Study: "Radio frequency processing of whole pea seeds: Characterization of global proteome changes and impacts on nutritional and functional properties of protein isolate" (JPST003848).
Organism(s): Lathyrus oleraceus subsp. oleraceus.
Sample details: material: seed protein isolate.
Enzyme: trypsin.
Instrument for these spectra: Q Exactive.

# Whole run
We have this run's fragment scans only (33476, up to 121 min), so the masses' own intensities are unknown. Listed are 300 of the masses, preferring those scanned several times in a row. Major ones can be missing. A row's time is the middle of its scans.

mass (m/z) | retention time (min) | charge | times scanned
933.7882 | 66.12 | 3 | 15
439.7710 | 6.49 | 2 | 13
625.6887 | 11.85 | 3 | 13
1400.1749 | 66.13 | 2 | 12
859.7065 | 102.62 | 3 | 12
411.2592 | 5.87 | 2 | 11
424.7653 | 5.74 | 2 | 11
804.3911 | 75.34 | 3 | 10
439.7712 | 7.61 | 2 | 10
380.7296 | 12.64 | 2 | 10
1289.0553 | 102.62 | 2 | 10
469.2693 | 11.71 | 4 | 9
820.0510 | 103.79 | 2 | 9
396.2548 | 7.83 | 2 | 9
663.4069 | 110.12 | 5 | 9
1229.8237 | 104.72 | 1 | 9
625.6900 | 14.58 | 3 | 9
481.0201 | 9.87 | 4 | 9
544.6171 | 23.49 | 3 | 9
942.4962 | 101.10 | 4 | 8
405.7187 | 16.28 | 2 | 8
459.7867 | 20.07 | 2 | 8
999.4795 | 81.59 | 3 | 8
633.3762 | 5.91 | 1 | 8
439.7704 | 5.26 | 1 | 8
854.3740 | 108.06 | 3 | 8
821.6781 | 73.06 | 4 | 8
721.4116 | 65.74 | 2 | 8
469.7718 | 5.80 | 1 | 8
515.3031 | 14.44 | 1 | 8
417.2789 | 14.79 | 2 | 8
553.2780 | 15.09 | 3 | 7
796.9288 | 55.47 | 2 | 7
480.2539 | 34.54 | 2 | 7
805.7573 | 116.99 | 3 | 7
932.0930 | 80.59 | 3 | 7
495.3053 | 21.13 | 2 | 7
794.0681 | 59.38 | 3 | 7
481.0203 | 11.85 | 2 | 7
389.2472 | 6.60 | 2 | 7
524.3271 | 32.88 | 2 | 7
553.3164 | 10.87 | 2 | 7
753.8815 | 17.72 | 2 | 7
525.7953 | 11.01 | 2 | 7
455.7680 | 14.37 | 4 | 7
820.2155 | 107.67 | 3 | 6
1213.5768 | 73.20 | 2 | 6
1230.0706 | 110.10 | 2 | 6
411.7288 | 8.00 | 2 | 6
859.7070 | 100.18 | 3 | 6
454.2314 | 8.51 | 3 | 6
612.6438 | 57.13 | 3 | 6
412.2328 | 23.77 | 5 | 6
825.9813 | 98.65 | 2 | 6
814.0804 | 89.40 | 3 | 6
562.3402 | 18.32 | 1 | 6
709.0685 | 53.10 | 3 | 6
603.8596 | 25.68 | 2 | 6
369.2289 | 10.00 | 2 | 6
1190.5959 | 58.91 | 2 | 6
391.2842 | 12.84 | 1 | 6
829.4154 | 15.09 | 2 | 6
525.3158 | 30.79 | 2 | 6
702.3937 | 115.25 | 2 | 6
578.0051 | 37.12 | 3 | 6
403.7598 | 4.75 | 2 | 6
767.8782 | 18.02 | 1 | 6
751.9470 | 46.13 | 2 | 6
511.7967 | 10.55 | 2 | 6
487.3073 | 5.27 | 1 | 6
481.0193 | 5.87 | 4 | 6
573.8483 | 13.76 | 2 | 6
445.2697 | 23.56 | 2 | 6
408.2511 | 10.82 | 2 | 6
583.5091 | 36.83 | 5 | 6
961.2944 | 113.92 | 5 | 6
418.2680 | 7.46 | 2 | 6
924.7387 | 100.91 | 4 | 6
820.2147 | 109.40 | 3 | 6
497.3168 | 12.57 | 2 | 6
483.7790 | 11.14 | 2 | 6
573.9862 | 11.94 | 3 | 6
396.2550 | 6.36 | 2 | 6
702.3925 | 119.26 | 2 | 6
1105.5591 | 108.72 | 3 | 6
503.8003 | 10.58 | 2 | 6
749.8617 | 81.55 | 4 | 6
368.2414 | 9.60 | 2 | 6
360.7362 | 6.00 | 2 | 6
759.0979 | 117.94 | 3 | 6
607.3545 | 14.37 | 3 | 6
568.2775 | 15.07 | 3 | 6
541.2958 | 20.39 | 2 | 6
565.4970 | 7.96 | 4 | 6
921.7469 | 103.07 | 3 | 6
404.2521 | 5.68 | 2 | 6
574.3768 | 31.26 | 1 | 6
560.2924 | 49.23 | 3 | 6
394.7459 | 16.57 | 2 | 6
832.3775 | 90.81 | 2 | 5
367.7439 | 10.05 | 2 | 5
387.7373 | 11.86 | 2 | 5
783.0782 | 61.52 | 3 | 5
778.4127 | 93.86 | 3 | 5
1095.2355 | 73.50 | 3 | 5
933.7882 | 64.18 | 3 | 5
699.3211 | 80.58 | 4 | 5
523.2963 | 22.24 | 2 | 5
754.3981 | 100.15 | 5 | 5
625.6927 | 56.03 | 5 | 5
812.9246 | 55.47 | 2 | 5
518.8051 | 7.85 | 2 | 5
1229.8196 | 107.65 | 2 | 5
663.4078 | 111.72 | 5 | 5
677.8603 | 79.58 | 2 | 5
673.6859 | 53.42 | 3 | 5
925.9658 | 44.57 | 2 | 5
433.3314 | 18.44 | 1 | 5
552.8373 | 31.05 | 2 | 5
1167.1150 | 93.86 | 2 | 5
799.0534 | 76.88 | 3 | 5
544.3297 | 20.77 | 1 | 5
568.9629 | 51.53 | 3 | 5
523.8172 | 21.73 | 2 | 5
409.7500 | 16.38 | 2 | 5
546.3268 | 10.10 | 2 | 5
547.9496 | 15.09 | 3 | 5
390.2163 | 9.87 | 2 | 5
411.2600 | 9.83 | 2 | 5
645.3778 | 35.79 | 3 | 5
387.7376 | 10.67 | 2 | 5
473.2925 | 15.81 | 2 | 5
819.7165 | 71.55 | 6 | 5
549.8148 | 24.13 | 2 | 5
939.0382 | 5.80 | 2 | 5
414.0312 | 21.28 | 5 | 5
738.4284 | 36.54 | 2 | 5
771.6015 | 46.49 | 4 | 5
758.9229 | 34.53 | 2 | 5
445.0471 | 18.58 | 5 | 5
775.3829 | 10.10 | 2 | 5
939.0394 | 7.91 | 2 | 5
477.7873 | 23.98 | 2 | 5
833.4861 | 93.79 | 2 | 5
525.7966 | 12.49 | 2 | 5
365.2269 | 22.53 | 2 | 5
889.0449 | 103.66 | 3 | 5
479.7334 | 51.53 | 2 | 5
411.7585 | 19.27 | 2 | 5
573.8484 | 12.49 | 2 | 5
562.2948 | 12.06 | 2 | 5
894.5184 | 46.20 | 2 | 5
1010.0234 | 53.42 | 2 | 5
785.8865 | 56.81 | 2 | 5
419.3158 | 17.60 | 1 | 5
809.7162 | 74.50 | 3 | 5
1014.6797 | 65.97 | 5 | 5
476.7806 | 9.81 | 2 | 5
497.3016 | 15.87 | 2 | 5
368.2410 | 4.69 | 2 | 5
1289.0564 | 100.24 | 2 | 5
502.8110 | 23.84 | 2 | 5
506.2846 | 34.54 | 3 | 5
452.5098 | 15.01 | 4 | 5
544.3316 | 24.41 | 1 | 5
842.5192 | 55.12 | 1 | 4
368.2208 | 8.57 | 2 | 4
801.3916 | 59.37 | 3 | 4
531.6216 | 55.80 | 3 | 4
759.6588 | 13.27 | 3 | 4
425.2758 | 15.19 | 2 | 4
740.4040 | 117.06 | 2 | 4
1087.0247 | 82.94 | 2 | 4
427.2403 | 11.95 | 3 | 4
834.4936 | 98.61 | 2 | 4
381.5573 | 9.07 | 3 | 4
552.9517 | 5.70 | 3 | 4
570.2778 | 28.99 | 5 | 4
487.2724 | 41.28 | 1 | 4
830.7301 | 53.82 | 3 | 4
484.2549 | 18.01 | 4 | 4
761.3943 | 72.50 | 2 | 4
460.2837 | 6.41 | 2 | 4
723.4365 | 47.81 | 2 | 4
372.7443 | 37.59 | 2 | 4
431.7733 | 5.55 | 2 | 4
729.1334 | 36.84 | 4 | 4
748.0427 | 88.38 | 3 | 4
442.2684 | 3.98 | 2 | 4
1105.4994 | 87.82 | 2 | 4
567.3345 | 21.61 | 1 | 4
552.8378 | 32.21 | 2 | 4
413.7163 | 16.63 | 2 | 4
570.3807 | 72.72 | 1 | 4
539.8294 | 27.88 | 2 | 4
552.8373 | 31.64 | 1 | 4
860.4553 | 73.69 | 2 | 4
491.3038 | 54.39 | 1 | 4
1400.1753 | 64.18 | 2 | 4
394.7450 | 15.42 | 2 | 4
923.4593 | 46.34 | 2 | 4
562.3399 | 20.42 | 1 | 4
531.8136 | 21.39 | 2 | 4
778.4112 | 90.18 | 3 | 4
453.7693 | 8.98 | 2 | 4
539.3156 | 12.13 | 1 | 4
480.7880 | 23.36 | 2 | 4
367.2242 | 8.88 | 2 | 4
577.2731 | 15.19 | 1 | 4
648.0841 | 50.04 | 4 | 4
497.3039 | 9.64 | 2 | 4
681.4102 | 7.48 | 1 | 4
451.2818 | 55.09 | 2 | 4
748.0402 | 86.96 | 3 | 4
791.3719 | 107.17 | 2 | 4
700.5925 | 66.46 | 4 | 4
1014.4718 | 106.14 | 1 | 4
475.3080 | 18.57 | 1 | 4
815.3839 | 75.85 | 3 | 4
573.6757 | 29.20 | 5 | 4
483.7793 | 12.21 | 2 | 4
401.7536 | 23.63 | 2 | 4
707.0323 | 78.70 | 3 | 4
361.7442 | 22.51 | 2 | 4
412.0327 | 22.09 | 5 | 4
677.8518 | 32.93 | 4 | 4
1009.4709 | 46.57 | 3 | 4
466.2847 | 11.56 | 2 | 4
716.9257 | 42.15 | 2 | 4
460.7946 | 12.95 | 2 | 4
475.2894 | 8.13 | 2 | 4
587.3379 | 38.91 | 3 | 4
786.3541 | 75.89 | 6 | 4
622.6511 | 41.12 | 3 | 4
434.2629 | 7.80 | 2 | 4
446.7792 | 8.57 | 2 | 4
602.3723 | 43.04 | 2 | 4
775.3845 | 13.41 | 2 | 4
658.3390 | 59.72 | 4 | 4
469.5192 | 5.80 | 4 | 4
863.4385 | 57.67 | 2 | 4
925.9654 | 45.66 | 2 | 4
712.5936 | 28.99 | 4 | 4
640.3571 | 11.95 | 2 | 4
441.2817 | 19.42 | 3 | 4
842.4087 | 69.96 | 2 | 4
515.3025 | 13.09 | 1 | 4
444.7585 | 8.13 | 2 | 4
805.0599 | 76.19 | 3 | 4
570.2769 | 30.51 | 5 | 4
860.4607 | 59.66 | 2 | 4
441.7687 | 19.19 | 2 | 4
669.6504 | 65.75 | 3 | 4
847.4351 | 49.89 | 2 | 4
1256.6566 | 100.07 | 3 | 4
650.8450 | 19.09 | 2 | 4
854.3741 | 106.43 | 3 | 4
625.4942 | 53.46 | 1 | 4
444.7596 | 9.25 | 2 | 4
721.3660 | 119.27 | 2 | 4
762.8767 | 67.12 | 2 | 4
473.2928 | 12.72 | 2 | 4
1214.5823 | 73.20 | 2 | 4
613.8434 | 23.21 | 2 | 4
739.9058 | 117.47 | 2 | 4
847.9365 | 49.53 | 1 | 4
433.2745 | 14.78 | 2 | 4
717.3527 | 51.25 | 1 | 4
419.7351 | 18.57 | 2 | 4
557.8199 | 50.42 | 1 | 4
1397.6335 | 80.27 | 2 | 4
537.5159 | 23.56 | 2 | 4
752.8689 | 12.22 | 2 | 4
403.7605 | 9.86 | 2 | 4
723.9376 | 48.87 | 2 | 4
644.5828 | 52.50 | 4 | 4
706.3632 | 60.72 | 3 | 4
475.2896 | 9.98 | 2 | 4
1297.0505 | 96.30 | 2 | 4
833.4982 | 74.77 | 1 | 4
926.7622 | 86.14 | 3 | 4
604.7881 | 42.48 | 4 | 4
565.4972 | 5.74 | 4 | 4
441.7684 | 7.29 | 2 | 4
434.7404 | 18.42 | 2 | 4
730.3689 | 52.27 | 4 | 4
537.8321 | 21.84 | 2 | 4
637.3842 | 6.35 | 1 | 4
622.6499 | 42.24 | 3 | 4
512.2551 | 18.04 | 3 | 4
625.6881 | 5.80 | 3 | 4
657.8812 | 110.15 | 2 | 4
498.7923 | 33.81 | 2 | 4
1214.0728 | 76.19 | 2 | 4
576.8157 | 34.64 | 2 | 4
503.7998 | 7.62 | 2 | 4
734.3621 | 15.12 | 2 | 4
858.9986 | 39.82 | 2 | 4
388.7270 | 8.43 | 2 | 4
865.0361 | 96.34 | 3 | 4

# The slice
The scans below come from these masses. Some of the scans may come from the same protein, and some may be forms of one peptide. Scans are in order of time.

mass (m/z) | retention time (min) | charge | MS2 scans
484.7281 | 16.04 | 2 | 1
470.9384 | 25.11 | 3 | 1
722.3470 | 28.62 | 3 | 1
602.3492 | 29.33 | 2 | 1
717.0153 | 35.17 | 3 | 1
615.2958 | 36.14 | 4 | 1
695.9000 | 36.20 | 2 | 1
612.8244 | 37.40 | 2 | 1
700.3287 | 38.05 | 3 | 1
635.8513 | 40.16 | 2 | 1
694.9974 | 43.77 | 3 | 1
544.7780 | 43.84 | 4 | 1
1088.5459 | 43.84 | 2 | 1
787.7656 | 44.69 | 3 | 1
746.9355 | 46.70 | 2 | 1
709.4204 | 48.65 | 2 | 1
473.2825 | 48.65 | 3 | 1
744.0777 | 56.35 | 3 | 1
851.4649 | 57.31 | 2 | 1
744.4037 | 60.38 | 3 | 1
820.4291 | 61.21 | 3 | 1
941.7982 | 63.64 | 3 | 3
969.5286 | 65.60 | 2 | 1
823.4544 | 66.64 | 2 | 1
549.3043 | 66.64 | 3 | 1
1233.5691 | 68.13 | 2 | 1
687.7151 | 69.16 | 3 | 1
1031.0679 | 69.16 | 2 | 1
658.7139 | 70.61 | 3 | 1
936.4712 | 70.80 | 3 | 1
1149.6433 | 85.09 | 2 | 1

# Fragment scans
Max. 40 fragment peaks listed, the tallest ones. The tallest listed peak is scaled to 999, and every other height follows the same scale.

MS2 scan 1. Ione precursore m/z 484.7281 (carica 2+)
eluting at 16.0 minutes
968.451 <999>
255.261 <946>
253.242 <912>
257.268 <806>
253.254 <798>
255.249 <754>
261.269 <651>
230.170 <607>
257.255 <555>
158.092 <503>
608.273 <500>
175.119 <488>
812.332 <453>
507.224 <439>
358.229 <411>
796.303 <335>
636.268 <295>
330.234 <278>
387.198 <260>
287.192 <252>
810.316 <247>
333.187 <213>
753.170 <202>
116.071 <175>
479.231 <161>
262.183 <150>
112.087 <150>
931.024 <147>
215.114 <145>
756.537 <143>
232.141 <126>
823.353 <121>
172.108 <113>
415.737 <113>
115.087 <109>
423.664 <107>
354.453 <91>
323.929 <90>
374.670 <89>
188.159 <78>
Fragment ions:
mz,ion
968.451,precursor
230.170,whole tag
158.092,y1-NH3
608.273,a4
175.119,y1
507.224,b3
358.229,b2
636.268,b4
330.234,a2
287.192,b1
333.187,y3
479.231,a3
112.087,Imm-R-NH3
215.114,y2-NH3
232.141,y2
Best hit: [+229.1629]-GAC[+45.9877]ETGR [90%]

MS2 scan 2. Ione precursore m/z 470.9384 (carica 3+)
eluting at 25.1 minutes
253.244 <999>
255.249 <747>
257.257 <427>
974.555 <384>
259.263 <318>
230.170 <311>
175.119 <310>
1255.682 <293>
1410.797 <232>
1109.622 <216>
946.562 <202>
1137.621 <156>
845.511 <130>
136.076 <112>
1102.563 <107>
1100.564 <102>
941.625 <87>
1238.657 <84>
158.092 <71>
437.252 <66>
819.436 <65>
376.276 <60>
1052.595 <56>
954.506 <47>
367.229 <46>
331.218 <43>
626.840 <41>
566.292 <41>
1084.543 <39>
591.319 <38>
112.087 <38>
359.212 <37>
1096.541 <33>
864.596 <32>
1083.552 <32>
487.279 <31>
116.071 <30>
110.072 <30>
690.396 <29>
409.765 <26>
Fragment ions:
mz,ion
974.555,b4
230.170,whole tag
175.119,y1
1410.797,precursor
1109.622,a5
946.562,a4
1137.621,b5
845.511,b3
136.076,Imm-Y
158.092,y1-NH3
437.252,y3
1052.595,y6
331.218,a1
566.292,y4
112.087,Imm-R-NH3
359.212,b1
Best hit: [TMT6plex]-EK[TMT6plex]EEYVR [99%]

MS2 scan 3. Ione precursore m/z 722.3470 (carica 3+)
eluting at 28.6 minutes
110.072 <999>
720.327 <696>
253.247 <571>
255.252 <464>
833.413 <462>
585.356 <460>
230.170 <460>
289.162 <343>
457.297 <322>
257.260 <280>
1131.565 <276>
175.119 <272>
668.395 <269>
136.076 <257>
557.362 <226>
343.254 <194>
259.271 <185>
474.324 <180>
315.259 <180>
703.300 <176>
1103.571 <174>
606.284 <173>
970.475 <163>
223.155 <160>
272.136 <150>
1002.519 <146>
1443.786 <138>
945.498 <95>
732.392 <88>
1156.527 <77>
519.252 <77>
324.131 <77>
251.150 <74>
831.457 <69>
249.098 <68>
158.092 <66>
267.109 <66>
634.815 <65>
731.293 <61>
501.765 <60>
Fragment ions:
mz,ion
110.072,Imm-H
720.327,y6
833.413,y7
585.356,b3
230.170,whole tag
289.162,y2
457.297,b2
1131.565,b8-CH4SO
175.119,y1
668.395,b4-CH4SO
136.076,Imm-Y
557.362,a3
343.254,b1
315.259,a1
703.300,y6-NH3
606.284,y5
970.475,y8
223.155,int HI-CO
272.136,y2-NH3
1002.519,b7-CH4SO
945.498,b6-CH4SO
732.392,b4
1156.527,y10
519.252,y4
324.131,int GEH
251.150,int HI
831.457,b5-CH4SO
249.098,int EH-H2O
158.092,y1-NH3
267.109,int EH
Best hit: [TMT6plex]-INQM[Oxidation]YNGEHINSTENR [99%]

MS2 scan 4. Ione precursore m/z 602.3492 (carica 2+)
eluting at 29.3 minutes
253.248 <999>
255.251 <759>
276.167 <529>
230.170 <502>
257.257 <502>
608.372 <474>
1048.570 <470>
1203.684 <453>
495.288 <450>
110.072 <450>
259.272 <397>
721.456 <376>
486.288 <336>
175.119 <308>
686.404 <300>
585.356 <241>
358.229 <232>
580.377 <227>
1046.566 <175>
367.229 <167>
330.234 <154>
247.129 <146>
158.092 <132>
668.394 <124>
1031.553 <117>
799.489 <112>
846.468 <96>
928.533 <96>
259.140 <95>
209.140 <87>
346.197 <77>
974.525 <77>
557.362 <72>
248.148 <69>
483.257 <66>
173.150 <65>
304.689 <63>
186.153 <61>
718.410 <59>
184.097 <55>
Fragment ions:
mz,ion
276.167,y2
230.170,whole tag
1203.684,precursor
486.288,b2
175.119,y1
686.404,b4
585.356,b3
358.229,b1
330.234,a1
158.092,y1-NH3
668.394,b4-H2O
799.489,b5
846.468,y7
928.533,b6
259.140,y2-NH3
557.362,a3
718.410,y6
Best hit: [TMT6plex]-QQVTLETR [99%]

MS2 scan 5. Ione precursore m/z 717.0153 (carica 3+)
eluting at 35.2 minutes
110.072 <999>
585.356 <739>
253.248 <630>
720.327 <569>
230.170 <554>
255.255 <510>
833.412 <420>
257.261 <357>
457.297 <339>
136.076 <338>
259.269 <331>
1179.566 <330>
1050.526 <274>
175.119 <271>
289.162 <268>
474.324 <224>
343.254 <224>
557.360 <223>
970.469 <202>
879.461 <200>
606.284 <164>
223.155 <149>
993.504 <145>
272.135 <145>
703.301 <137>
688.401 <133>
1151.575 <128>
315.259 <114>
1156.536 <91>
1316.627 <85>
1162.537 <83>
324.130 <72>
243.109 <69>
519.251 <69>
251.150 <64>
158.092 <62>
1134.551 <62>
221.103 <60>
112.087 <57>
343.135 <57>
Against scan 3, the neutral mass is about 16.00 Da lighter. Recurring here: scan 3's y1, y2, y4, y5, y6, y7, y8 and y10.
Fragment ions:
mz,ion
110.072,Imm-H
585.356,b3
720.327,y6
230.170,whole tag
833.412,y7
457.297,b2
136.076,Imm-Y
1179.566,b8
1050.526,b7
175.119,y1
289.162,y2
343.254,b1
557.360,a3
970.469,y8
879.461,b5
606.284,y5
223.155,int HI-CO
993.504,b6
272.135,y2-NH3
703.301,y6-NH3
1151.575,a8
315.259,a1
1156.536,y10
1316.627,b9
1162.537,b8-NH3
324.130,int GEH
243.109,int NQ
519.251,y4
251.150,int HI
158.092,y1-NH3
112.087,Imm-R-NH3
Best hit: [TMT6plex]-INQMYNGEHINSTENR [99%]

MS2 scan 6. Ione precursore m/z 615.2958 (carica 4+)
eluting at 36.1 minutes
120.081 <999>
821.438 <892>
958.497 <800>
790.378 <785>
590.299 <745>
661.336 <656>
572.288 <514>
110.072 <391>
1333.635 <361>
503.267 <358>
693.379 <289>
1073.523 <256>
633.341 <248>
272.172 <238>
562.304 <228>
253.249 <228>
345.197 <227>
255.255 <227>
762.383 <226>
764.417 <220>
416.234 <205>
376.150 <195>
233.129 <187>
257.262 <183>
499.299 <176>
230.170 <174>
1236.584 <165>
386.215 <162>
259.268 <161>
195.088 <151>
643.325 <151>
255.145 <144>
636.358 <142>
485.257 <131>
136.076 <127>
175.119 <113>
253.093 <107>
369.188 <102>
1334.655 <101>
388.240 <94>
Fragment ions:
mz,ion
120.081,Imm-F
821.438,y8
958.497,y9
790.378,b6
590.299,b4
661.336,b5
572.288,b4-H2O
110.072,Imm-H
1333.635,y12
503.267,b3
693.379,y6
1073.523,y10
633.341,a5
272.172,y2
562.304,a4
345.197,b1
762.383,a6
764.417,y7
416.234,b2
376.150,int PYD
499.299,y4
230.170,whole tag
1236.584,y11
386.215,y3
195.088,int HG
643.325,b5-H2O
255.145,y2-NH3
636.358,y5
485.257,b3-H2O
136.076,Imm-Y
175.119,y1
253.093,int DH
369.188,y3-NH3
388.240,a2
Best hit: [TMT6plex]-DASSAEFSTPYDHGAGHINPR [99%]

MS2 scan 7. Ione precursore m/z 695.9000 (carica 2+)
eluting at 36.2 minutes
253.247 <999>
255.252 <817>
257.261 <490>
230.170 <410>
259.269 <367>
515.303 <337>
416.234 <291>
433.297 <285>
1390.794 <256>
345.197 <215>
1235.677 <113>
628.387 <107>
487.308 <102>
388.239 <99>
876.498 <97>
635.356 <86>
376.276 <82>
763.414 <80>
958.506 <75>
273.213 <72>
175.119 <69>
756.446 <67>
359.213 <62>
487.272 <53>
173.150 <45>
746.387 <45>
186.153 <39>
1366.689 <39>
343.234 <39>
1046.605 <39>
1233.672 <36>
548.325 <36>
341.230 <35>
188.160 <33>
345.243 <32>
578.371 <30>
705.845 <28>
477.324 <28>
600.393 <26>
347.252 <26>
Fragment ions:
mz,ion
230.170,whole tag
515.303,b3
416.234,b2
433.297,y2
1390.794,precursor
345.197,b1
628.387,b4
487.308,a3
388.239,a2
876.498,y6
635.356,y4
376.276,y1
763.414,y5
958.506,b7
756.446,b5
746.387,y5-NH3
1046.605,y8
548.325,y3
600.393,a4
Best hit: [TMT6plex]-DAVIQSDGK[TMT6plex] [99%]

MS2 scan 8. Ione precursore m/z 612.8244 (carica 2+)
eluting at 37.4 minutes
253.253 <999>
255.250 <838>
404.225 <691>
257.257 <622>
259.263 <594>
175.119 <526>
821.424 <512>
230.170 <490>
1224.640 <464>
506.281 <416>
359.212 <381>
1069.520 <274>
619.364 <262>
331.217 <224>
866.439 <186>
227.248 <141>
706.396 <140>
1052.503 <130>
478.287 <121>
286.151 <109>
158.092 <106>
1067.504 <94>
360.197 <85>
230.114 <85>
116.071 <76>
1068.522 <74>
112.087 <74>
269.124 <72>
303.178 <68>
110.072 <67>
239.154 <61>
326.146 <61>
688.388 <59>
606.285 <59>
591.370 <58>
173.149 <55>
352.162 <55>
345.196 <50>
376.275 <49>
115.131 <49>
Fragment ions:
mz,ion
404.225,y3
175.119,y1
821.424,b5
230.170,whole tag
1224.640,precursor
506.281,b2
359.212,b1
619.364,b3
331.217,a1
866.439,y7
706.396,b4
478.287,a2
286.151,y2-NH3
158.092,y1-NH3
230.114,int TQ
112.087,Imm-R-NH3
303.178,y2
688.388,b4-H2O
606.285,y5
591.370,a3
Best hit: [TMT6plex]-EFLSDTQR [99%]

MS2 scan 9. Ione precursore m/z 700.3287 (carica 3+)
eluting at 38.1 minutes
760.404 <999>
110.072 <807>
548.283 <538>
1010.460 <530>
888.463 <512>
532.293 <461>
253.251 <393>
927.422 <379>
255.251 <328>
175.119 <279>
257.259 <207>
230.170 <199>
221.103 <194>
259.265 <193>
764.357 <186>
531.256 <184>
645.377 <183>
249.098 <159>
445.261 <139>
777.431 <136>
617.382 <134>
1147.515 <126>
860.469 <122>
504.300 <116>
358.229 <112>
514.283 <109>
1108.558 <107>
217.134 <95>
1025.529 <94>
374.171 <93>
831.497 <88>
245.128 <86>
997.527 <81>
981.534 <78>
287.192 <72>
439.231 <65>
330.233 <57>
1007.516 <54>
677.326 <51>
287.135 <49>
Fragment ions:
mz,ion
760.404,b6
110.072,Imm-H
548.283,y4
1010.460,y8-CH4SO
888.463,b7
532.293,b4
927.422,y7
175.119,y1
230.170,whole tag
764.357,y6
531.256,y4-NH3
645.377,b5
445.261,b3
617.382,a5
1147.515,y9-CH4SO
860.469,a7
504.300,a4
358.229,b2
514.283,b4-H2O
1108.558,b9-CH4SO
217.134,int PF-CO
1025.529,b8
374.171,y6-NH3++
245.128,int PF
997.527,a8
287.192,b1
330.233,a2
1007.516,b8-H2O
677.326,y5
287.135,y2-NH3
Best hit: [TMT6plex]-GASSIDQHM[Oxidation]YSEPFER [99%]

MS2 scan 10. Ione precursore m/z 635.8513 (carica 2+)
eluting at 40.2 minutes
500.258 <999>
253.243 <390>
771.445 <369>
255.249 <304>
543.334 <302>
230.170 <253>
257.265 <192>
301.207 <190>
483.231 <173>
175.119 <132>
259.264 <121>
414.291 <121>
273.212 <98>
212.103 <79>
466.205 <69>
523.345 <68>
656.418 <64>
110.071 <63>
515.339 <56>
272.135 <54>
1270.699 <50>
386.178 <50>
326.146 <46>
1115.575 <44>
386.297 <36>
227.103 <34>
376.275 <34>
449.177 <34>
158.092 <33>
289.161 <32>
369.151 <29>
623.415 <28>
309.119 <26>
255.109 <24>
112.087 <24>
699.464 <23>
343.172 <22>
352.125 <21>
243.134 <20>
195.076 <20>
Fragment ions:
mz,ion
500.258,y4
771.445,b5
543.334,b3
230.170,whole tag
301.207,b1
483.231,y4-NH3
175.119,y1
414.291,b2
273.212,a1
212.103,int PN
656.418,b4
515.339,a3
272.135,y2-NH3
1270.699,precursor
386.178,y3-NH3
326.146,int PNN
386.297,a2
158.092,y1-NH3
289.161,y2
112.087,Imm-R-NH3
243.134,int LE
Best hit: [TMT6plex]-ALEIDPNNR [99%]

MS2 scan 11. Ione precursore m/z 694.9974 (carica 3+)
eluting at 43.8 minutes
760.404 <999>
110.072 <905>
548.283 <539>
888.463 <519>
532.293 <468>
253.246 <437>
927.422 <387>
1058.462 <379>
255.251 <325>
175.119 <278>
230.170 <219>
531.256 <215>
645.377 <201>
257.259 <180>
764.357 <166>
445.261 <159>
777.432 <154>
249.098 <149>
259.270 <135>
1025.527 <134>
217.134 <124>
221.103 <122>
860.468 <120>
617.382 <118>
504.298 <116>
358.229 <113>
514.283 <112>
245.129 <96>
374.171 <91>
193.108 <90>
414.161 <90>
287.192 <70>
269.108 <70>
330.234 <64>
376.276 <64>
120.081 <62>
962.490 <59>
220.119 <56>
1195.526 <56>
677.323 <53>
Relative to scan 9, this peptide measures about 15.99 Da lighter. Recurring here: that scan's b6, b7, b8, y1, y4, y5, y6 and y7.
Fragment ions:
mz,ion
760.404,b6
110.072,Imm-H
548.283,y4
888.463,b7
532.293,b4
927.422,y7
1058.462,y8
175.119,y1
230.170,whole tag
531.256,y4-NH3
645.377,b5
764.357,y6
445.261,b3
1025.527,b8
217.134,int PF-CO
860.468,a7
617.382,a5
504.298,a4
358.229,b2
514.283,b4-H2O
245.129,int PF
374.171,y6-NH3++
287.192,b1
269.108,int HM
330.234,a2
120.081,Imm-F
1195.526,y9
677.323,y5
Best hit: [TMT6plex]-GASSIDQHMYSEPFER [99%]

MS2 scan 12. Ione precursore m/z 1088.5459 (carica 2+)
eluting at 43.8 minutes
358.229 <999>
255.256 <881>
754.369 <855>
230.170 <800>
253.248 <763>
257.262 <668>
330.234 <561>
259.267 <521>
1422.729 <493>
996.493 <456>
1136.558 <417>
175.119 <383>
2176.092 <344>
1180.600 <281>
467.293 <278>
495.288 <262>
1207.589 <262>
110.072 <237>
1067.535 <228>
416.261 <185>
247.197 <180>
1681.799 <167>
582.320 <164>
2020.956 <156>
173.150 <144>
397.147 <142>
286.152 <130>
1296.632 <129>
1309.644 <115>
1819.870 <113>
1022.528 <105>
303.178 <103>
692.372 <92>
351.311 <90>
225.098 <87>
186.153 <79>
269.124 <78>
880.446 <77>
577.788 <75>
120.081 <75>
Fragment ions:
mz,ion
358.229,b1
754.369,b5
230.170,whole tag
330.234,a1
1422.729,y13
996.493,b7
1136.558,b9-H2O
175.119,y1
2176.092,precursor
1180.600,y11
467.293,a2
495.288,b2
1207.589,b10-H2O
110.072,Imm-H
1067.535,b8
416.261,y3
1681.799,y16
582.320,b3
397.147,int HSGD
286.152,y2-NH3
1296.632,b11
1309.644,y12
1022.528,y9
303.178,y2
692.372,y5
225.098,int HS
880.446,y7
577.788,b9++
120.081,Imm-F
Best hit: [TMT6plex]-QHSGDIEASAASTFEIQR [99%]

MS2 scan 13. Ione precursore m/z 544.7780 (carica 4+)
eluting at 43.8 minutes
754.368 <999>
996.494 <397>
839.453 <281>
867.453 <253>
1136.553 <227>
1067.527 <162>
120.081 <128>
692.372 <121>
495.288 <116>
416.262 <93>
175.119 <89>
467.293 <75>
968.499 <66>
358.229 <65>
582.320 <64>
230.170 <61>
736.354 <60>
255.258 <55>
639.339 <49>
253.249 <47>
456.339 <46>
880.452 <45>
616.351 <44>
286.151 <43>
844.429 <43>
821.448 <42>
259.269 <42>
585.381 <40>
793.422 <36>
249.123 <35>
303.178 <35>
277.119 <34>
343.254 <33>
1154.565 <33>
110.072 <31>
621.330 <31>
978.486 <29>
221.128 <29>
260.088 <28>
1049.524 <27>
The same neutral mass as scan 12, at another charge and at about the same time. Recurring here: scan 12's b5, b7, b8, y1, y2, y3, y5 and y7.
Fragment ions:
mz,ion
754.368,b5
996.494,b7
839.453,a6
867.453,b6
1136.553,b9-H2O
1067.527,b8
120.081,Imm-F
692.372,y5
495.288,b2
416.262,y3
175.119,y1
467.293,a2
968.499,a7
358.229,b1
582.320,b3
230.170,whole tag
736.354,b5-H2O
639.339,b4
880.452,y7
286.151,y2-NH3
793.422,y6
249.123,int TF
303.178,y2
277.119,int FE
1154.565,b9
110.072,Imm-H
621.330,b4-H2O
978.486,b7-H2O
221.128,int TF-CO
260.088,int SGD
1049.524,b8-H2O
Best hit: [TMT6plex]-QHSGDIEASAASTFEIQR [99%]

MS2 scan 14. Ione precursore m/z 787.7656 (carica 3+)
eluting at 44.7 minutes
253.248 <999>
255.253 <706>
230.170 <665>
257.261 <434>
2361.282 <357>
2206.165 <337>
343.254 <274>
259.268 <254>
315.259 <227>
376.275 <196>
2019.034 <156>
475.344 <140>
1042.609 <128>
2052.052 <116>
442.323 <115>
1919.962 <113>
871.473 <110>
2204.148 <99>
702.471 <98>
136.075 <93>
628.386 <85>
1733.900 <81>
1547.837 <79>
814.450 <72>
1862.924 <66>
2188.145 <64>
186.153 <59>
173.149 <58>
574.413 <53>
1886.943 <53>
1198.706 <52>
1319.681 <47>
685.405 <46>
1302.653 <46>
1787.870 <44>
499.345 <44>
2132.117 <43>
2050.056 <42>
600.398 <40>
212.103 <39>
Fragment ions:
mz,ion
230.170,whole tag
2361.282,precursor
343.254,b1
315.259,a1
376.275,y1
2019.034,y17
475.344,y2
1042.609,y8
442.323,b2
1919.962,y16
871.473,b7
702.471,y5
136.075,Imm-Y
628.386,b4
1733.900,y14
1547.837,y12
814.450,b6
574.413,y3
1886.943,b16
1198.706,y9
1319.681,b10
685.405,b5
1302.653,b10-NH3
1787.870,b15
499.345,b3
Best hit: [TMT6plex]-IVGEGEGYERPNEGAVVK[TMT6plex] [99%]

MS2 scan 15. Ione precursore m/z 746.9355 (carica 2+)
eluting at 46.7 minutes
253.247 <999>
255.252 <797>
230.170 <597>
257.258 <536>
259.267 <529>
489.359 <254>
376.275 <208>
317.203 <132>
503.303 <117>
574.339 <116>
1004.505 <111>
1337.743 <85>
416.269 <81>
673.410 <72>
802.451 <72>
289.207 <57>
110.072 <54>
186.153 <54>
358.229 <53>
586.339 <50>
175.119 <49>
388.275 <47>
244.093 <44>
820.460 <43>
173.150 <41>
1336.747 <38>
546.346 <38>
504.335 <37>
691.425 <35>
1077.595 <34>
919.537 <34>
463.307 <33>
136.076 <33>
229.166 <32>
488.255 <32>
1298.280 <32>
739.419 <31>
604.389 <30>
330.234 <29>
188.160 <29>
Fragment ions:
mz,ion
230.170,whole tag
489.359,y2
376.275,y1
317.203,b1
503.303,b3
574.339,b4
1004.505,b8
416.269,b2
673.410,b5
802.451,b6
289.207,a1
388.275,a2
820.460,y5
546.346,a4
691.425,y4
1077.595,y8
919.537,y6
604.389,y3
Best hit: [TMT6plex]-SVSAVESDLK[TMT6plex] [99%]

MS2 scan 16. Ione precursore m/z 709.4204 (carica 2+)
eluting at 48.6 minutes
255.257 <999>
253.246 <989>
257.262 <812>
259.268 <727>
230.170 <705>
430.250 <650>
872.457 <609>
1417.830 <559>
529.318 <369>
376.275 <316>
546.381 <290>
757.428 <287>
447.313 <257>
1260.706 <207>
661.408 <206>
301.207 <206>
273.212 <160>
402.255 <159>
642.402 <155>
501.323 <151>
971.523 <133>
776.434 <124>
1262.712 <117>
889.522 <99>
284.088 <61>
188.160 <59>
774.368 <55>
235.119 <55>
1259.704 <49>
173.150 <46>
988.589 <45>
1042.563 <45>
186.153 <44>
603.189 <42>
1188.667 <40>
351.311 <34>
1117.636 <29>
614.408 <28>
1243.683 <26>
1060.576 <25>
Fragment ions:
mz,ion
230.170,whole tag
430.250,b2
872.457,b6
1417.830,precursor
529.318,b3
376.275,y1
546.381,y3
757.428,b5
447.313,y2
661.408,y4
301.207,b1
273.212,a1
402.255,a2
642.402,b4
501.323,a3
971.523,b7
776.434,y5
889.522,y6
988.589,y7
1042.563,b8
1117.636,y8
614.408,a4
Best hit: [TMT6plex]-AEVIDDVAK[TMT6plex] [99%]

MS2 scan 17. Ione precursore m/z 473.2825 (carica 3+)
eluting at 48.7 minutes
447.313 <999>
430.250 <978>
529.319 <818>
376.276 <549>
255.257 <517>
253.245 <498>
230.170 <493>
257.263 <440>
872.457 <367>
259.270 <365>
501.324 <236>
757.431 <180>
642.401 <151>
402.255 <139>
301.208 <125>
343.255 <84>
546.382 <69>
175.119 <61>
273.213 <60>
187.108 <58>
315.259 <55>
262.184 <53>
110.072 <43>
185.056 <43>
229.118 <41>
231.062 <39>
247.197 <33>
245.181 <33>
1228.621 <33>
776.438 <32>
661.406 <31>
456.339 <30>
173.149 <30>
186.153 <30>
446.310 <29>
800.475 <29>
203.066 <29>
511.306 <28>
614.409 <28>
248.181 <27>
Same neutral mass as scan 16, in a different charge state and at about the same time. Shared peaks include that scan's b4, b5, b6, y1, y2, y3, y4 and y5.
Fragment ions:
mz,ion
447.313,y2
430.250,b2
529.319,b3
376.276,y1
230.170,whole tag
872.457,b6
501.324,a3
757.431,b5
642.401,b4
402.255,a2
301.208,b1
546.382,y3
273.213,a1
229.118,int EV
231.062,int DD
776.438,y5
661.406,y4
203.066,int DD-CO
511.306,b3-H2O
614.409,a4
Best hit: [TMT6plex]-AEVIDDVAK[TMT6plex] [99%]

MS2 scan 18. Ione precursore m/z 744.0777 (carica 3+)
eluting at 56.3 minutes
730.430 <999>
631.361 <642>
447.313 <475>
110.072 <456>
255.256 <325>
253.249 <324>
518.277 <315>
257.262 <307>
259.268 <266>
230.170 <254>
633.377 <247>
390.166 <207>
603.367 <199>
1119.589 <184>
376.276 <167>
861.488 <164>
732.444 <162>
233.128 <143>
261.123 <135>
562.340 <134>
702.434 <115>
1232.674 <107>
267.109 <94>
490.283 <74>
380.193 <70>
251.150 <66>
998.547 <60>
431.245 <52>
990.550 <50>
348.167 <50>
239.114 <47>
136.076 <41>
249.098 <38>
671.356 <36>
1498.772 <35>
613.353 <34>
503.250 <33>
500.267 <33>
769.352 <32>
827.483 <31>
Fragment ions:
mz,ion
730.430,b5
631.361,b4
447.313,y2
110.072,Imm-H
518.277,b3
230.170,whole tag
633.377,y4
390.166,int PYE
603.367,a4
1119.589,b8
376.276,y1
861.488,y6
732.444,y5
233.128,int PY-CO
261.123,int PY
562.340,y3
702.434,a5
1232.674,b9
267.109,int HE
490.283,a3
380.193,int ELH
251.150,int LH
998.547,y7
431.245,b2
990.550,b7
239.114,int HE-CO
136.076,Imm-Y
249.098,int HE-H2O
1498.772,b11
613.353,b4-H2O
503.250,int PYEL
500.267,b3-H2O
769.352,int PYELHE
827.483,b6
Best hit: [TMT6plex]-SNSLVPYELHEVADAK[TMT6plex] [99%]

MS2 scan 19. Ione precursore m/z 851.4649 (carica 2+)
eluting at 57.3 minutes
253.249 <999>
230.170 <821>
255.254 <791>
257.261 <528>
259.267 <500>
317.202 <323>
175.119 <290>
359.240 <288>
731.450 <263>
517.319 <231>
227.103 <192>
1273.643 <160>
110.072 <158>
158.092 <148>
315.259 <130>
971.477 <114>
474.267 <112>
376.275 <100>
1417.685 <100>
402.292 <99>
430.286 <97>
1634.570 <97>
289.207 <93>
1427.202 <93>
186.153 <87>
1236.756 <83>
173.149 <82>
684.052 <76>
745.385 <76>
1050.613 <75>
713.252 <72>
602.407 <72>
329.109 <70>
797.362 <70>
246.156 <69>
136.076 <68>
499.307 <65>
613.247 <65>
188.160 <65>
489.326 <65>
Fragment ions:
mz,ion
230.170,whole tag
317.202,b1
175.119,y1
359.240,y3
731.450,b5
517.319,b3
158.092,y1-NH3
971.477,y9
474.267,y4
402.292,a2
430.286,b2
289.207,a1
745.385,y7
246.156,y2
499.307,b3-H2O
613.247,int PEVGDD
489.326,a3
Best hit: [TMT6plex]-SISITPEVGDDIAR [99%]

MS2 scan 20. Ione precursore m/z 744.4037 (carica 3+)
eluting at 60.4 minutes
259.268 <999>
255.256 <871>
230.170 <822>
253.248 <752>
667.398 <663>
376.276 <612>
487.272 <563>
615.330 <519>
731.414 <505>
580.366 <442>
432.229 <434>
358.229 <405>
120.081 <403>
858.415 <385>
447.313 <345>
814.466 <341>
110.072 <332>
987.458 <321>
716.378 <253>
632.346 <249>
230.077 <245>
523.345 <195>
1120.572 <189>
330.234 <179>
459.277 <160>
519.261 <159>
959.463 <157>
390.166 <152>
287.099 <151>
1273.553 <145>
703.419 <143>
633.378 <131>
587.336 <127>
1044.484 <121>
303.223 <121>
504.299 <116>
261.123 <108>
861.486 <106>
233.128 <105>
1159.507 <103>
Relative to scan 18, this peptide measures about 0.98 Da heavier. Recurring here: that scan's y1, y2, y4 and y6. Moved by the same mass: scan 18's b2 to 432.229, b3 to 519.261, b4 to 632.346, b5 to 731.414, b8 to 1120.572.
Fragment ions:
mz,ion
230.170,whole tag
376.276,y1
731.414,b5
432.229,b2
447.313,y2
110.072,Imm-H
632.346,b4
1120.572,b8
519.261,b3
390.166,int PYE
703.419,a5
633.378,y4
861.486,y6
Best hit: [TMT6plex]-SN[Deamidated]SLVPYELHEVADAK[TMT6plex] [98%]

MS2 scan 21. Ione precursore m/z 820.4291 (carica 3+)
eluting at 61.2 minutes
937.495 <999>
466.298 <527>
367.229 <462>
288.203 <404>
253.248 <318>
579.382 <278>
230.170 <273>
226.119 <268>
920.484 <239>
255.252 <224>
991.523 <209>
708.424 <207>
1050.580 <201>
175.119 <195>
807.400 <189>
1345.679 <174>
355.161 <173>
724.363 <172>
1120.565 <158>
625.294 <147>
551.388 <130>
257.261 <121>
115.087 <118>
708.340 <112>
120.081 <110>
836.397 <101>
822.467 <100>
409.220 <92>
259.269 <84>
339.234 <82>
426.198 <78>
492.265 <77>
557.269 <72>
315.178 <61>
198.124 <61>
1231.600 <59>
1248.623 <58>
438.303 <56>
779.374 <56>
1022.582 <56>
Fragment ions:
mz,ion
937.495,b6
466.298,b2
367.229,b1
579.382,b3
230.170,whole tag
226.119,int PQ
920.484,y8-CH4SO
991.523,y9-CH4SO
708.424,b4
1050.580,b7
175.119,y1
807.400,y7-CH4SO
1345.679,y12-CH4SO
355.161,int PQE
724.363,y6
1120.565,y10-CH4SO
625.294,y5
551.388,a3
120.081,Imm-F
822.467,b5
409.220,y3
339.234,a1
426.198,int PQEA
198.124,int PQ-CO
1248.623,y11-CH4SO
438.303,a2
1022.582,a7
Best hit: [TMT6plex]-HVIENDLPQEALM[Oxidation]VSEFSR [75%]; alternatively [TMT6plex]-HVIENDLP[Oxidation]QEALMVSEFSR [10%]
Positional isomers that this scan does not fully resolve.

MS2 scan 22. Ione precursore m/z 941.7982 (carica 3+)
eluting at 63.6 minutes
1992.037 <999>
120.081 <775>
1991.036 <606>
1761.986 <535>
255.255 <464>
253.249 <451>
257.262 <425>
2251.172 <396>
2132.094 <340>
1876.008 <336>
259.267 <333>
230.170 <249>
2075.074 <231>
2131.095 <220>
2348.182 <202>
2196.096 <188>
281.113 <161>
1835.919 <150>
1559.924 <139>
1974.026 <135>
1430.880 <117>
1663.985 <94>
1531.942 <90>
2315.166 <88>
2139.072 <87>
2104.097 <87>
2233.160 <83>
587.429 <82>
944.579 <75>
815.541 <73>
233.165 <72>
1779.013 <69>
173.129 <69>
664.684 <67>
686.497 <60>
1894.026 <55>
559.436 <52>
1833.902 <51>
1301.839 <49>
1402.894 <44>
Fragment ions:
mz,ion
1992.037,b11
120.081,Imm-F
1761.986,b9
2132.094,b13-CH4SO
230.170,whole tag
2075.074,b12-CH4SO
2196.096,b13
281.113,y2
1559.924,b7
1974.026,b11-H2O
1430.880,b6
2139.072,b12
587.429,b1
944.579,b4
815.541,b3
686.497,b2
559.436,a1
1301.839,b5
1402.894,a6
Best hit: [TMT6plex]-K[TMT6plex]VEEK[TMT6plex]EESDDDM[Oxidation]GFSLFD [99%]

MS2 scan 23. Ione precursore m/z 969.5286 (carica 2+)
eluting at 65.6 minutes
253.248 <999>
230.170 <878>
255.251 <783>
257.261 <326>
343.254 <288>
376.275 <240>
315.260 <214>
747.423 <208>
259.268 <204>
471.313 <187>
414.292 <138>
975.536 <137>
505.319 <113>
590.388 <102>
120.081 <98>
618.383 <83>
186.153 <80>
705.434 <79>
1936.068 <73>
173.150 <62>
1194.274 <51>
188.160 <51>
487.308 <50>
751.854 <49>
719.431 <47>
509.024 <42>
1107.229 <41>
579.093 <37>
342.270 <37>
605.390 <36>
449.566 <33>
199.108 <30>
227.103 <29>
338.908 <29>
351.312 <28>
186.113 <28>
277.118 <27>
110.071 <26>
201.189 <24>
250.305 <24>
Fragment ions:
mz,ion
230.170,whole tag
343.254,b1
376.275,y1
315.260,a1
747.423,b5
471.313,b3
414.292,b2
975.536,b7
505.319,y2
590.388,a4
120.081,Imm-F
618.383,b4
705.434,y4
487.308,y2-H2O
719.431,a5
Best hit: [TMT6plex]-IAGFELDEETVEK[TMT6plex] [99%]

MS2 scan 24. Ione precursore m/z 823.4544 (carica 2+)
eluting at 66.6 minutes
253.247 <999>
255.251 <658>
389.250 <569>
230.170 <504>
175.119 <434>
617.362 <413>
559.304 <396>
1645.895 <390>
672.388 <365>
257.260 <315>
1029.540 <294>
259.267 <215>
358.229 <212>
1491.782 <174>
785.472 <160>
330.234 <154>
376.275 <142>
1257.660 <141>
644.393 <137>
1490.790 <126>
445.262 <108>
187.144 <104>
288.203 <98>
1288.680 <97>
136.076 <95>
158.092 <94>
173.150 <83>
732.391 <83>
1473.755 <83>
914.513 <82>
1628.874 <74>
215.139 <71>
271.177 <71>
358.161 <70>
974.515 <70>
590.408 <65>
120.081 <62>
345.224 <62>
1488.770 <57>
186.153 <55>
Fragment ions:
mz,ion
389.250,y3
230.170,whole tag
175.119,y1
617.362,y5
559.304,b3
1645.895,precursor
672.388,b4
1029.540,b7
358.229,b1
785.472,b5
330.234,a1
1257.660,b9
644.393,a4
445.262,b2
187.144,int TL-CO
288.203,y2
1288.680,y11
158.092,y1-NH3
732.391,y6
914.513,b6
215.139,int TL
271.177,y2-NH3
358.161,int LED
974.515,y8
Best hit: [TMT6plex]-QSNILEDLDTLR [99%]

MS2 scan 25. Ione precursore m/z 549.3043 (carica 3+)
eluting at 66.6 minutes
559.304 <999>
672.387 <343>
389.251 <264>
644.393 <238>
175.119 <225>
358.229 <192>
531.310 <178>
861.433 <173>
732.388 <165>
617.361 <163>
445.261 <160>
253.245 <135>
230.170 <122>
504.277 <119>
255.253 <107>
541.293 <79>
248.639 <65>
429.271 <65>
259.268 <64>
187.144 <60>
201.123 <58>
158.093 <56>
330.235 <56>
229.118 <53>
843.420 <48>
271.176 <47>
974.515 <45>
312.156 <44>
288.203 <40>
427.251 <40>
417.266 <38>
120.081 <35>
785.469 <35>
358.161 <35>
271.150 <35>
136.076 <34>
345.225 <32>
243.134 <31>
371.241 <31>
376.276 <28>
The same neutral mass as scan 24, in a different charge state and at about the same time. Recurring here: that scan's b4, b5, y1, y2, y3, y5, y6 and y8.
Fragment ions:
mz,ion
559.304,b3
672.387,b4
389.251,y3
644.393,a4
175.119,y1
358.229,b1
531.310,a3
861.433,y7
732.388,y6
617.361,y5
445.261,b2
230.170,whole tag
504.277,y4
541.293,b3-H2O
201.123,int DL-CO
158.093,y1-NH3
330.235,a1
229.118,int DL
843.420,y7-H2O
271.176,y2-NH3
974.515,y8
288.203,y2
427.251,b2-H2O
417.266,a2
785.469,b5
358.161,int LED
243.134,int LE
371.241,y3-H2O
Best hit: [TMT6plex]-QSNILEDLDTLR [99%]

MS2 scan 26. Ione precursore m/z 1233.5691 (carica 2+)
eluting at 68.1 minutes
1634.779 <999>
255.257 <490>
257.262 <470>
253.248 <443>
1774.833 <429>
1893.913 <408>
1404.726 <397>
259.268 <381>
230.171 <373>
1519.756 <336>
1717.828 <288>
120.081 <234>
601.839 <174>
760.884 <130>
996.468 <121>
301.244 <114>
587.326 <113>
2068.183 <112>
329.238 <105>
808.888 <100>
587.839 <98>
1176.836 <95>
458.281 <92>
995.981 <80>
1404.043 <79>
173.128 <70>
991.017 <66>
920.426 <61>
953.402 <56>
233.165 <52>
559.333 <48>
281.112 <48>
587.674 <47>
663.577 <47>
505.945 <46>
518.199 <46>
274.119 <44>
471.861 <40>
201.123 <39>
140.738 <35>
Relative to scan 22, the neutral mass is about 357.25 Da lighter. The peaks in common include that scan's y2. Shifted by that mass: that scan's b3 to 458.281 (b2 here), b4 to 587.326 (b3 here), b9 to 1404.726 (b8 here), b11 to 1634.779 (b10 here).
Fragment ions:
mz,ion
1634.779,b10
1774.833,b12-CH4SO
1404.726,b8
230.171,whole tag
1519.756,b9
120.081,Imm-F
301.244,a1
587.326,b3
329.238,b1
808.888,b10-H2O++
458.281,b2
559.333,a3
281.112,y2
Best hit: [TMT6plex]-VEEK[TMT6plex]EESDDDM[Oxidation]GFSLFD [90%]

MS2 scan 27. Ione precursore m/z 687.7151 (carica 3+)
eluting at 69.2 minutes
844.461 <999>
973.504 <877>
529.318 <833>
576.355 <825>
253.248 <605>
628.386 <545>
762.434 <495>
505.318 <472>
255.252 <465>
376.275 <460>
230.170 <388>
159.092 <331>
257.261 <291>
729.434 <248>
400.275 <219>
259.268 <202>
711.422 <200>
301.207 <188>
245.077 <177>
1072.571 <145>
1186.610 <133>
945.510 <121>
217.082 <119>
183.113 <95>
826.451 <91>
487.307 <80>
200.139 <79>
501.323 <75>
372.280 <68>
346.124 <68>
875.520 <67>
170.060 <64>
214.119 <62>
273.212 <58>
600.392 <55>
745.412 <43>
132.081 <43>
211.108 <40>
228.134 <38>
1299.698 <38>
Fragment ions:
mz,ion
844.461,b6
973.504,b7
529.318,b3
576.355,y3
628.386,b4
762.434,y4
505.318,y2
376.275,y1
230.170,whole tag
159.092,Imm-W
729.434,b5
400.275,b2
711.422,b5-H2O
301.207,b1
245.077,int DE
1072.571,b8
1186.610,b9
945.510,a7
217.082,int TD
826.451,b6-H2O
487.307,y2-H2O
200.139,int NL-CO
501.323,a3
372.280,a2
346.124,int TDE
875.520,y5
214.119,int VN
273.212,a1
600.392,a4
745.412,y4-NH3
228.134,int NL
1299.698,b10
Best hit: [TMT6plex]-AVEVTDEVNLWAEK[TMT6plex] [99%]

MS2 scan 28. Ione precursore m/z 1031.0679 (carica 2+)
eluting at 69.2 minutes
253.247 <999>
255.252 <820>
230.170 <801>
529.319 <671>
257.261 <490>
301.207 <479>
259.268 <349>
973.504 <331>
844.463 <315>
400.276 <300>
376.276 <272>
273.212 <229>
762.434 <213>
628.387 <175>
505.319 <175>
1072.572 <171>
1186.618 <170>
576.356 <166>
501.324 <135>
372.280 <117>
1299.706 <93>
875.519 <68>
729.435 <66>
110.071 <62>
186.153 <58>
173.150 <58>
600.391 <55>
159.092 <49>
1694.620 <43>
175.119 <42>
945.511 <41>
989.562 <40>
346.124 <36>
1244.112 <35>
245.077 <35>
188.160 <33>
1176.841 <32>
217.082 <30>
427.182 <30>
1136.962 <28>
Same neutral mass as scan 27, in a different charge state and at about the same time. The peaks in common include that scan's b8, b9, b10, y1, y2, y3, y4 and y5.
Fragment ions:
mz,ion
230.170,whole tag
529.319,b3
301.207,b1
973.504,b7
844.463,b6
400.276,b2
376.276,y1
273.212,a1
762.434,y4
628.387,b4
505.319,y2
1072.572,b8
1186.618,b9
576.356,y3
501.324,a3
372.280,a2
1299.706,b10
875.519,y5
729.435,b5
600.391,a4
159.092,Imm-W
945.511,a7
989.562,y6
346.124,int TDE
245.077,int DE
217.082,int TD
Best hit: [TMT6plex]-AVEVTDEVNLWAEK[TMT6plex] [99%]

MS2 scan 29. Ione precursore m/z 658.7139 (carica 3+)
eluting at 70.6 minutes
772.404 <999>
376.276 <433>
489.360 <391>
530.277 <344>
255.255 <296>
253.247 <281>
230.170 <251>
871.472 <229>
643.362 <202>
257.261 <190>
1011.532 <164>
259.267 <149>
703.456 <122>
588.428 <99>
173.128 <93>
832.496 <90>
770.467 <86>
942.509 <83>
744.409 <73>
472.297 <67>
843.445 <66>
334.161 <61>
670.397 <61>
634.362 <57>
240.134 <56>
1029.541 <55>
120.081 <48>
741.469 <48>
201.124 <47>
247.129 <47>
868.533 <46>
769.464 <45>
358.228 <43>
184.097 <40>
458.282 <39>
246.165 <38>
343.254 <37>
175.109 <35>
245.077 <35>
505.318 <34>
Fragment ions:
mz,ion
772.404,b5
376.276,y1
489.360,y2
530.277,b3
230.170,whole tag
871.472,b6
643.362,b4
1011.532,b8-H2O
703.456,y4
588.428,y3
173.128,int SL-CO
832.496,y5
942.509,b7
744.409,a5
1029.541,b8
201.124,int SL
358.228,b1
245.077,int ED
Best hit: [TMT6plex]-QGDIEVASLEDVIK[TMT6plex] [99%]

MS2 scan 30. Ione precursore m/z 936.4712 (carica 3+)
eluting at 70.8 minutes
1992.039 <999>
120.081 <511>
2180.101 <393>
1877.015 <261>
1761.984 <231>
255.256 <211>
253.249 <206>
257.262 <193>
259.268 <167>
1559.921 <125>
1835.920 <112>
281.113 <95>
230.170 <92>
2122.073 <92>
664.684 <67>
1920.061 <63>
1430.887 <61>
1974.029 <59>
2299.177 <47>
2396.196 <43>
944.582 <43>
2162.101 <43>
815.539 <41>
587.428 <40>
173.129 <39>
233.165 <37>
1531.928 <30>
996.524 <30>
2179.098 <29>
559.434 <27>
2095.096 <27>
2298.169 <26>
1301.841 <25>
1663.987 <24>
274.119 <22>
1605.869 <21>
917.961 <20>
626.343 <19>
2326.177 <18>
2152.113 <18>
Compared with scan 22, the neutral mass is about 15.98 Da lighter. The peaks in common include scan 22's b3, b4, b5, b6, b7, b9, b11 and y2. Shifted by that mass: scan 22's b13 to 2180.101.
Fragment ions:
mz,ion
1992.039,b11
120.081,Imm-F
2180.101,b13
1877.015,b10
1761.984,b9
1559.921,b7
281.113,y2
230.170,whole tag
1430.887,b6
1974.029,b11-H2O
2396.196,b15-H2O
944.582,b4
2162.101,b13-H2O
815.539,b3
587.428,b1
1531.928,a7
996.524,b11++
559.434,a1
1301.841,b5
2152.113,a13
Best hit: [TMT6plex]-K[TMT6plex]VEEK[TMT6plex]EESDDDMGFSLFD [99%]

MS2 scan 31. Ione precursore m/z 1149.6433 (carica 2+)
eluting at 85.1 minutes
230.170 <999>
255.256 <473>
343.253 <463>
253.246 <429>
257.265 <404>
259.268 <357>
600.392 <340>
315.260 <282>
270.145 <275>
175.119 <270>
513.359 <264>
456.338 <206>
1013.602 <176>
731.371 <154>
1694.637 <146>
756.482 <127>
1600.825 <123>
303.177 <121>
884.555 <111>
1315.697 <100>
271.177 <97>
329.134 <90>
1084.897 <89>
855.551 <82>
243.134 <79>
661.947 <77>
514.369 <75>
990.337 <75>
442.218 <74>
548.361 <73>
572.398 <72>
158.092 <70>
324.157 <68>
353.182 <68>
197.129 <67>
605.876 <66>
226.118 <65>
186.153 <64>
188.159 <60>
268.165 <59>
Fragment ions:
mz,ion
230.170,whole tag
343.253,b1
600.392,b4
315.260,a1
175.119,y1
513.359,b3
456.338,b2
1013.602,y8
756.482,b6
884.555,y7
271.177,y2-NH3
855.551,b7
514.369,y4
572.398,a4
158.092,y1-NH3
Best hit: [TMT6plex]-ILGSVGVEGEDEQIELLLR [99%]

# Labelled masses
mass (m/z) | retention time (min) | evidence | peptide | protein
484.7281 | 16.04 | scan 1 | [+229.1629]-GAC[+45.9877]ETGR | Subtilisin-like protease SBT1.3 (A0A9D5AAG4)
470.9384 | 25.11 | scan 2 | [TMT6plex]-EK[TMT6plex]EEYVR | Chaperone protein ClpC, chloroplastic (P35100)
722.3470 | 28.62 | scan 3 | [TMT6plex]-INQM[Oxidation]YNGEHINSTENR | Glucose-6-phosphate isomerase (A0A9D5BGD5)
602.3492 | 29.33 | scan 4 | [TMT6plex]-QQVTLETR | Glucose-6-phosphate isomerase (A0A9D5BGD5)
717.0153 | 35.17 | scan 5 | [TMT6plex]-INQMYNGEHINSTENR | Glucose-6-phosphate isomerase (A0A9D5BGD5)
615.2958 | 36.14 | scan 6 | [TMT6plex]-DASSAEFSTPYDHGAGHINPR | Subtilisin-like protease SBT1.3 (A0A9D5AAG4)
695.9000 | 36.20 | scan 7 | [TMT6plex]-DAVIQSDGK[TMT6plex] | Glucose-6-phosphate isomerase (A0A9D5BGD5)
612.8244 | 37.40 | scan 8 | [TMT6plex]-EFLSDTQR | Gfo/Idh/MocA-like oxidoreductase N-terminal domain-containing protein (A0A9D5GWY1)
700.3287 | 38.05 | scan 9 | [TMT6plex]-GASSIDQHM[Oxidation]YSEPFER | Glucose-6-phosphate isomerase (A0A9D5BGD5)
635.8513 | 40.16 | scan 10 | [TMT6plex]-ALEIDPNNR | peptidylprolyl isomerase (A0A9D4XQM5)
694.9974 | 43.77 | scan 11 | [TMT6plex]-GASSIDQHMYSEPFER | Glucose-6-phosphate isomerase (A0A9D5BGD5)
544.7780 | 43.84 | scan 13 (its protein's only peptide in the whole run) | [TMT6plex]-QHSGDIEASAASTFEIQR | 60S acidic ribosomal protein P3 (A0A9D4ZW65) (rests on one peptide)
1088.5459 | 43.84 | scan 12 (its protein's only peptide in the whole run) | [TMT6plex]-QHSGDIEASAASTFEIQR | 60S acidic ribosomal protein P3 (A0A9D4ZW65) (rests on one peptide)
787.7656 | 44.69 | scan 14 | [TMT6plex]-IVGEGEGYERPNEGAVVK[TMT6plex] | peptidylprolyl isomerase (A0A9D4XQM5)
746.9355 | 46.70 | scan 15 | [TMT6plex]-SVSAVESDLK[TMT6plex] | tRNA-binding domain-containing protein (A0A9D4WPD3)
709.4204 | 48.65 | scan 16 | [TMT6plex]-AEVIDDVAK[TMT6plex] | Cysteine proteinase inhibitor (A0A9D4XGY3)
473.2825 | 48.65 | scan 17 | [TMT6plex]-AEVIDDVAK[TMT6plex] | Cysteine proteinase inhibitor (A0A9D4XGY3)
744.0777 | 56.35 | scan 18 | [TMT6plex]-SNSLVPYELHEVADAK[TMT6plex] | Cysteine proteinase inhibitor (A0A9D4XGY3)
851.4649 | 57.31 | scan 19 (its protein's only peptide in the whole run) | [TMT6plex]-SISITPEVGDDIAR | non-specific serine/threonine protein kinase (A0A9D4ZX05) (rests on one peptide)
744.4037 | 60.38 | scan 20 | [TMT6plex]-SN[Deamidated]SLVPYELHEVADAK[TMT6plex] | Cysteine proteinase inhibitor (A0A9D4XGY3)
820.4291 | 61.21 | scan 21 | [TMT6plex]-HVIENDLPQEALM[Oxidation]VSEFSR (site uncertain) | Gfo/Idh/MocA-like oxidoreductase N-terminal domain-containing protein (A0A9D5GWY1)
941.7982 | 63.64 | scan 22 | [TMT6plex]-K[TMT6plex]VEEK[TMT6plex]EESDDDM[Oxidation]GFSLFD | Uncharacterized protein (A0A9D5AMG1)
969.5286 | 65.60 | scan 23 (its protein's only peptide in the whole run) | [TMT6plex]-IAGFELDEETVEK[TMT6plex] | Protein ROOT HAIR DEFECTIVE 3 homolog (A0A9D5GZD3) (rests on one peptide)
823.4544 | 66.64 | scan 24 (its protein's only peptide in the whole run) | [TMT6plex]-QSNILEDLDTLR | Coatomer subunit delta (A0A9D4WGA5) (rests on one peptide)
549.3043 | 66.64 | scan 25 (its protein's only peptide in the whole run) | [TMT6plex]-QSNILEDLDTLR | Coatomer subunit delta (A0A9D4WGA5) (rests on one peptide)
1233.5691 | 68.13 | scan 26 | [TMT6plex]-VEEK[TMT6plex]EESDDDM[Oxidation]GFSLFD | Uncharacterized protein (A0A9D5AMG1)
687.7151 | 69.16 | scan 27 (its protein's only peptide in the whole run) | [TMT6plex]-AVEVTDEVNLWAEK[TMT6plex] | Serpin domain-containing protein (A0A9D4WMC9) (rests on one peptide)
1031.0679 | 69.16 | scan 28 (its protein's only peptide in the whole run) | [TMT6plex]-AVEVTDEVNLWAEK[TMT6plex] | Serpin domain-containing protein (A0A9D4WMC9) (rests on one peptide)
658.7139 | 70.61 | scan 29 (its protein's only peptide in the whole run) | [TMT6plex]-QGDIEVASLEDVIK[TMT6plex] | Protein TIC 22-like, chloroplastic (A0A9D4VM10) (rests on one peptide)
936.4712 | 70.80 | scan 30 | [TMT6plex]-K[TMT6plex]VEEK[TMT6plex]EESDDDMGFSLFD | Uncharacterized protein (A0A9D5AMG1)
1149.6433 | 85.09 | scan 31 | [TMT6plex]-ILGSVGVEGEDEQIELLLR | a variant or close relative of Uncharacterized protein (A0A9D5AMG1)

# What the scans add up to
- Scans 1 and 6: 2 peptides of Subtilisin-like protease SBT1.3 (KIW84_065493, A0A9D5AAG4). These scans cover residues 183-189 and 610-630 of its 784 residues.
- Scans 3, 4, 5, 7, 9 and 11: 4 peptides of Glucose-6-phosphate isomerase (KIW84_011990, A0A9D5BGD5). These scans cover residues 55-62, 78-93, 105-113 and 301-316 of its 578 residues.
- Scans 8 and 21: 2 peptides of Gfo/Idh/MocA-like oxidoreductase N-terminal domain-containing protein (KIW84_012615, A0A9D5GWY1). These scans cover residues 142-149 and 298-316 of its 361 residues.
- Scans 10 and 14: 2 peptides of peptidylprolyl isomerase (KIW84_046116, A0A9D4XQM5). These scans cover residues 278-295 and 511-519 of its 575 residues.
- Scans 16, 17, 18 and 20: 2 peptides of Cysteine proteinase inhibitor (KIW84_044763, A0A9D4XGY3). These scans cover residues 183-207 of its 245 residues.
- Scans 22, 26, 30 and 31: 3 peptides of Uncharacterized protein (KIW84_057178, A0A9D5AMG1) or of its close relatives.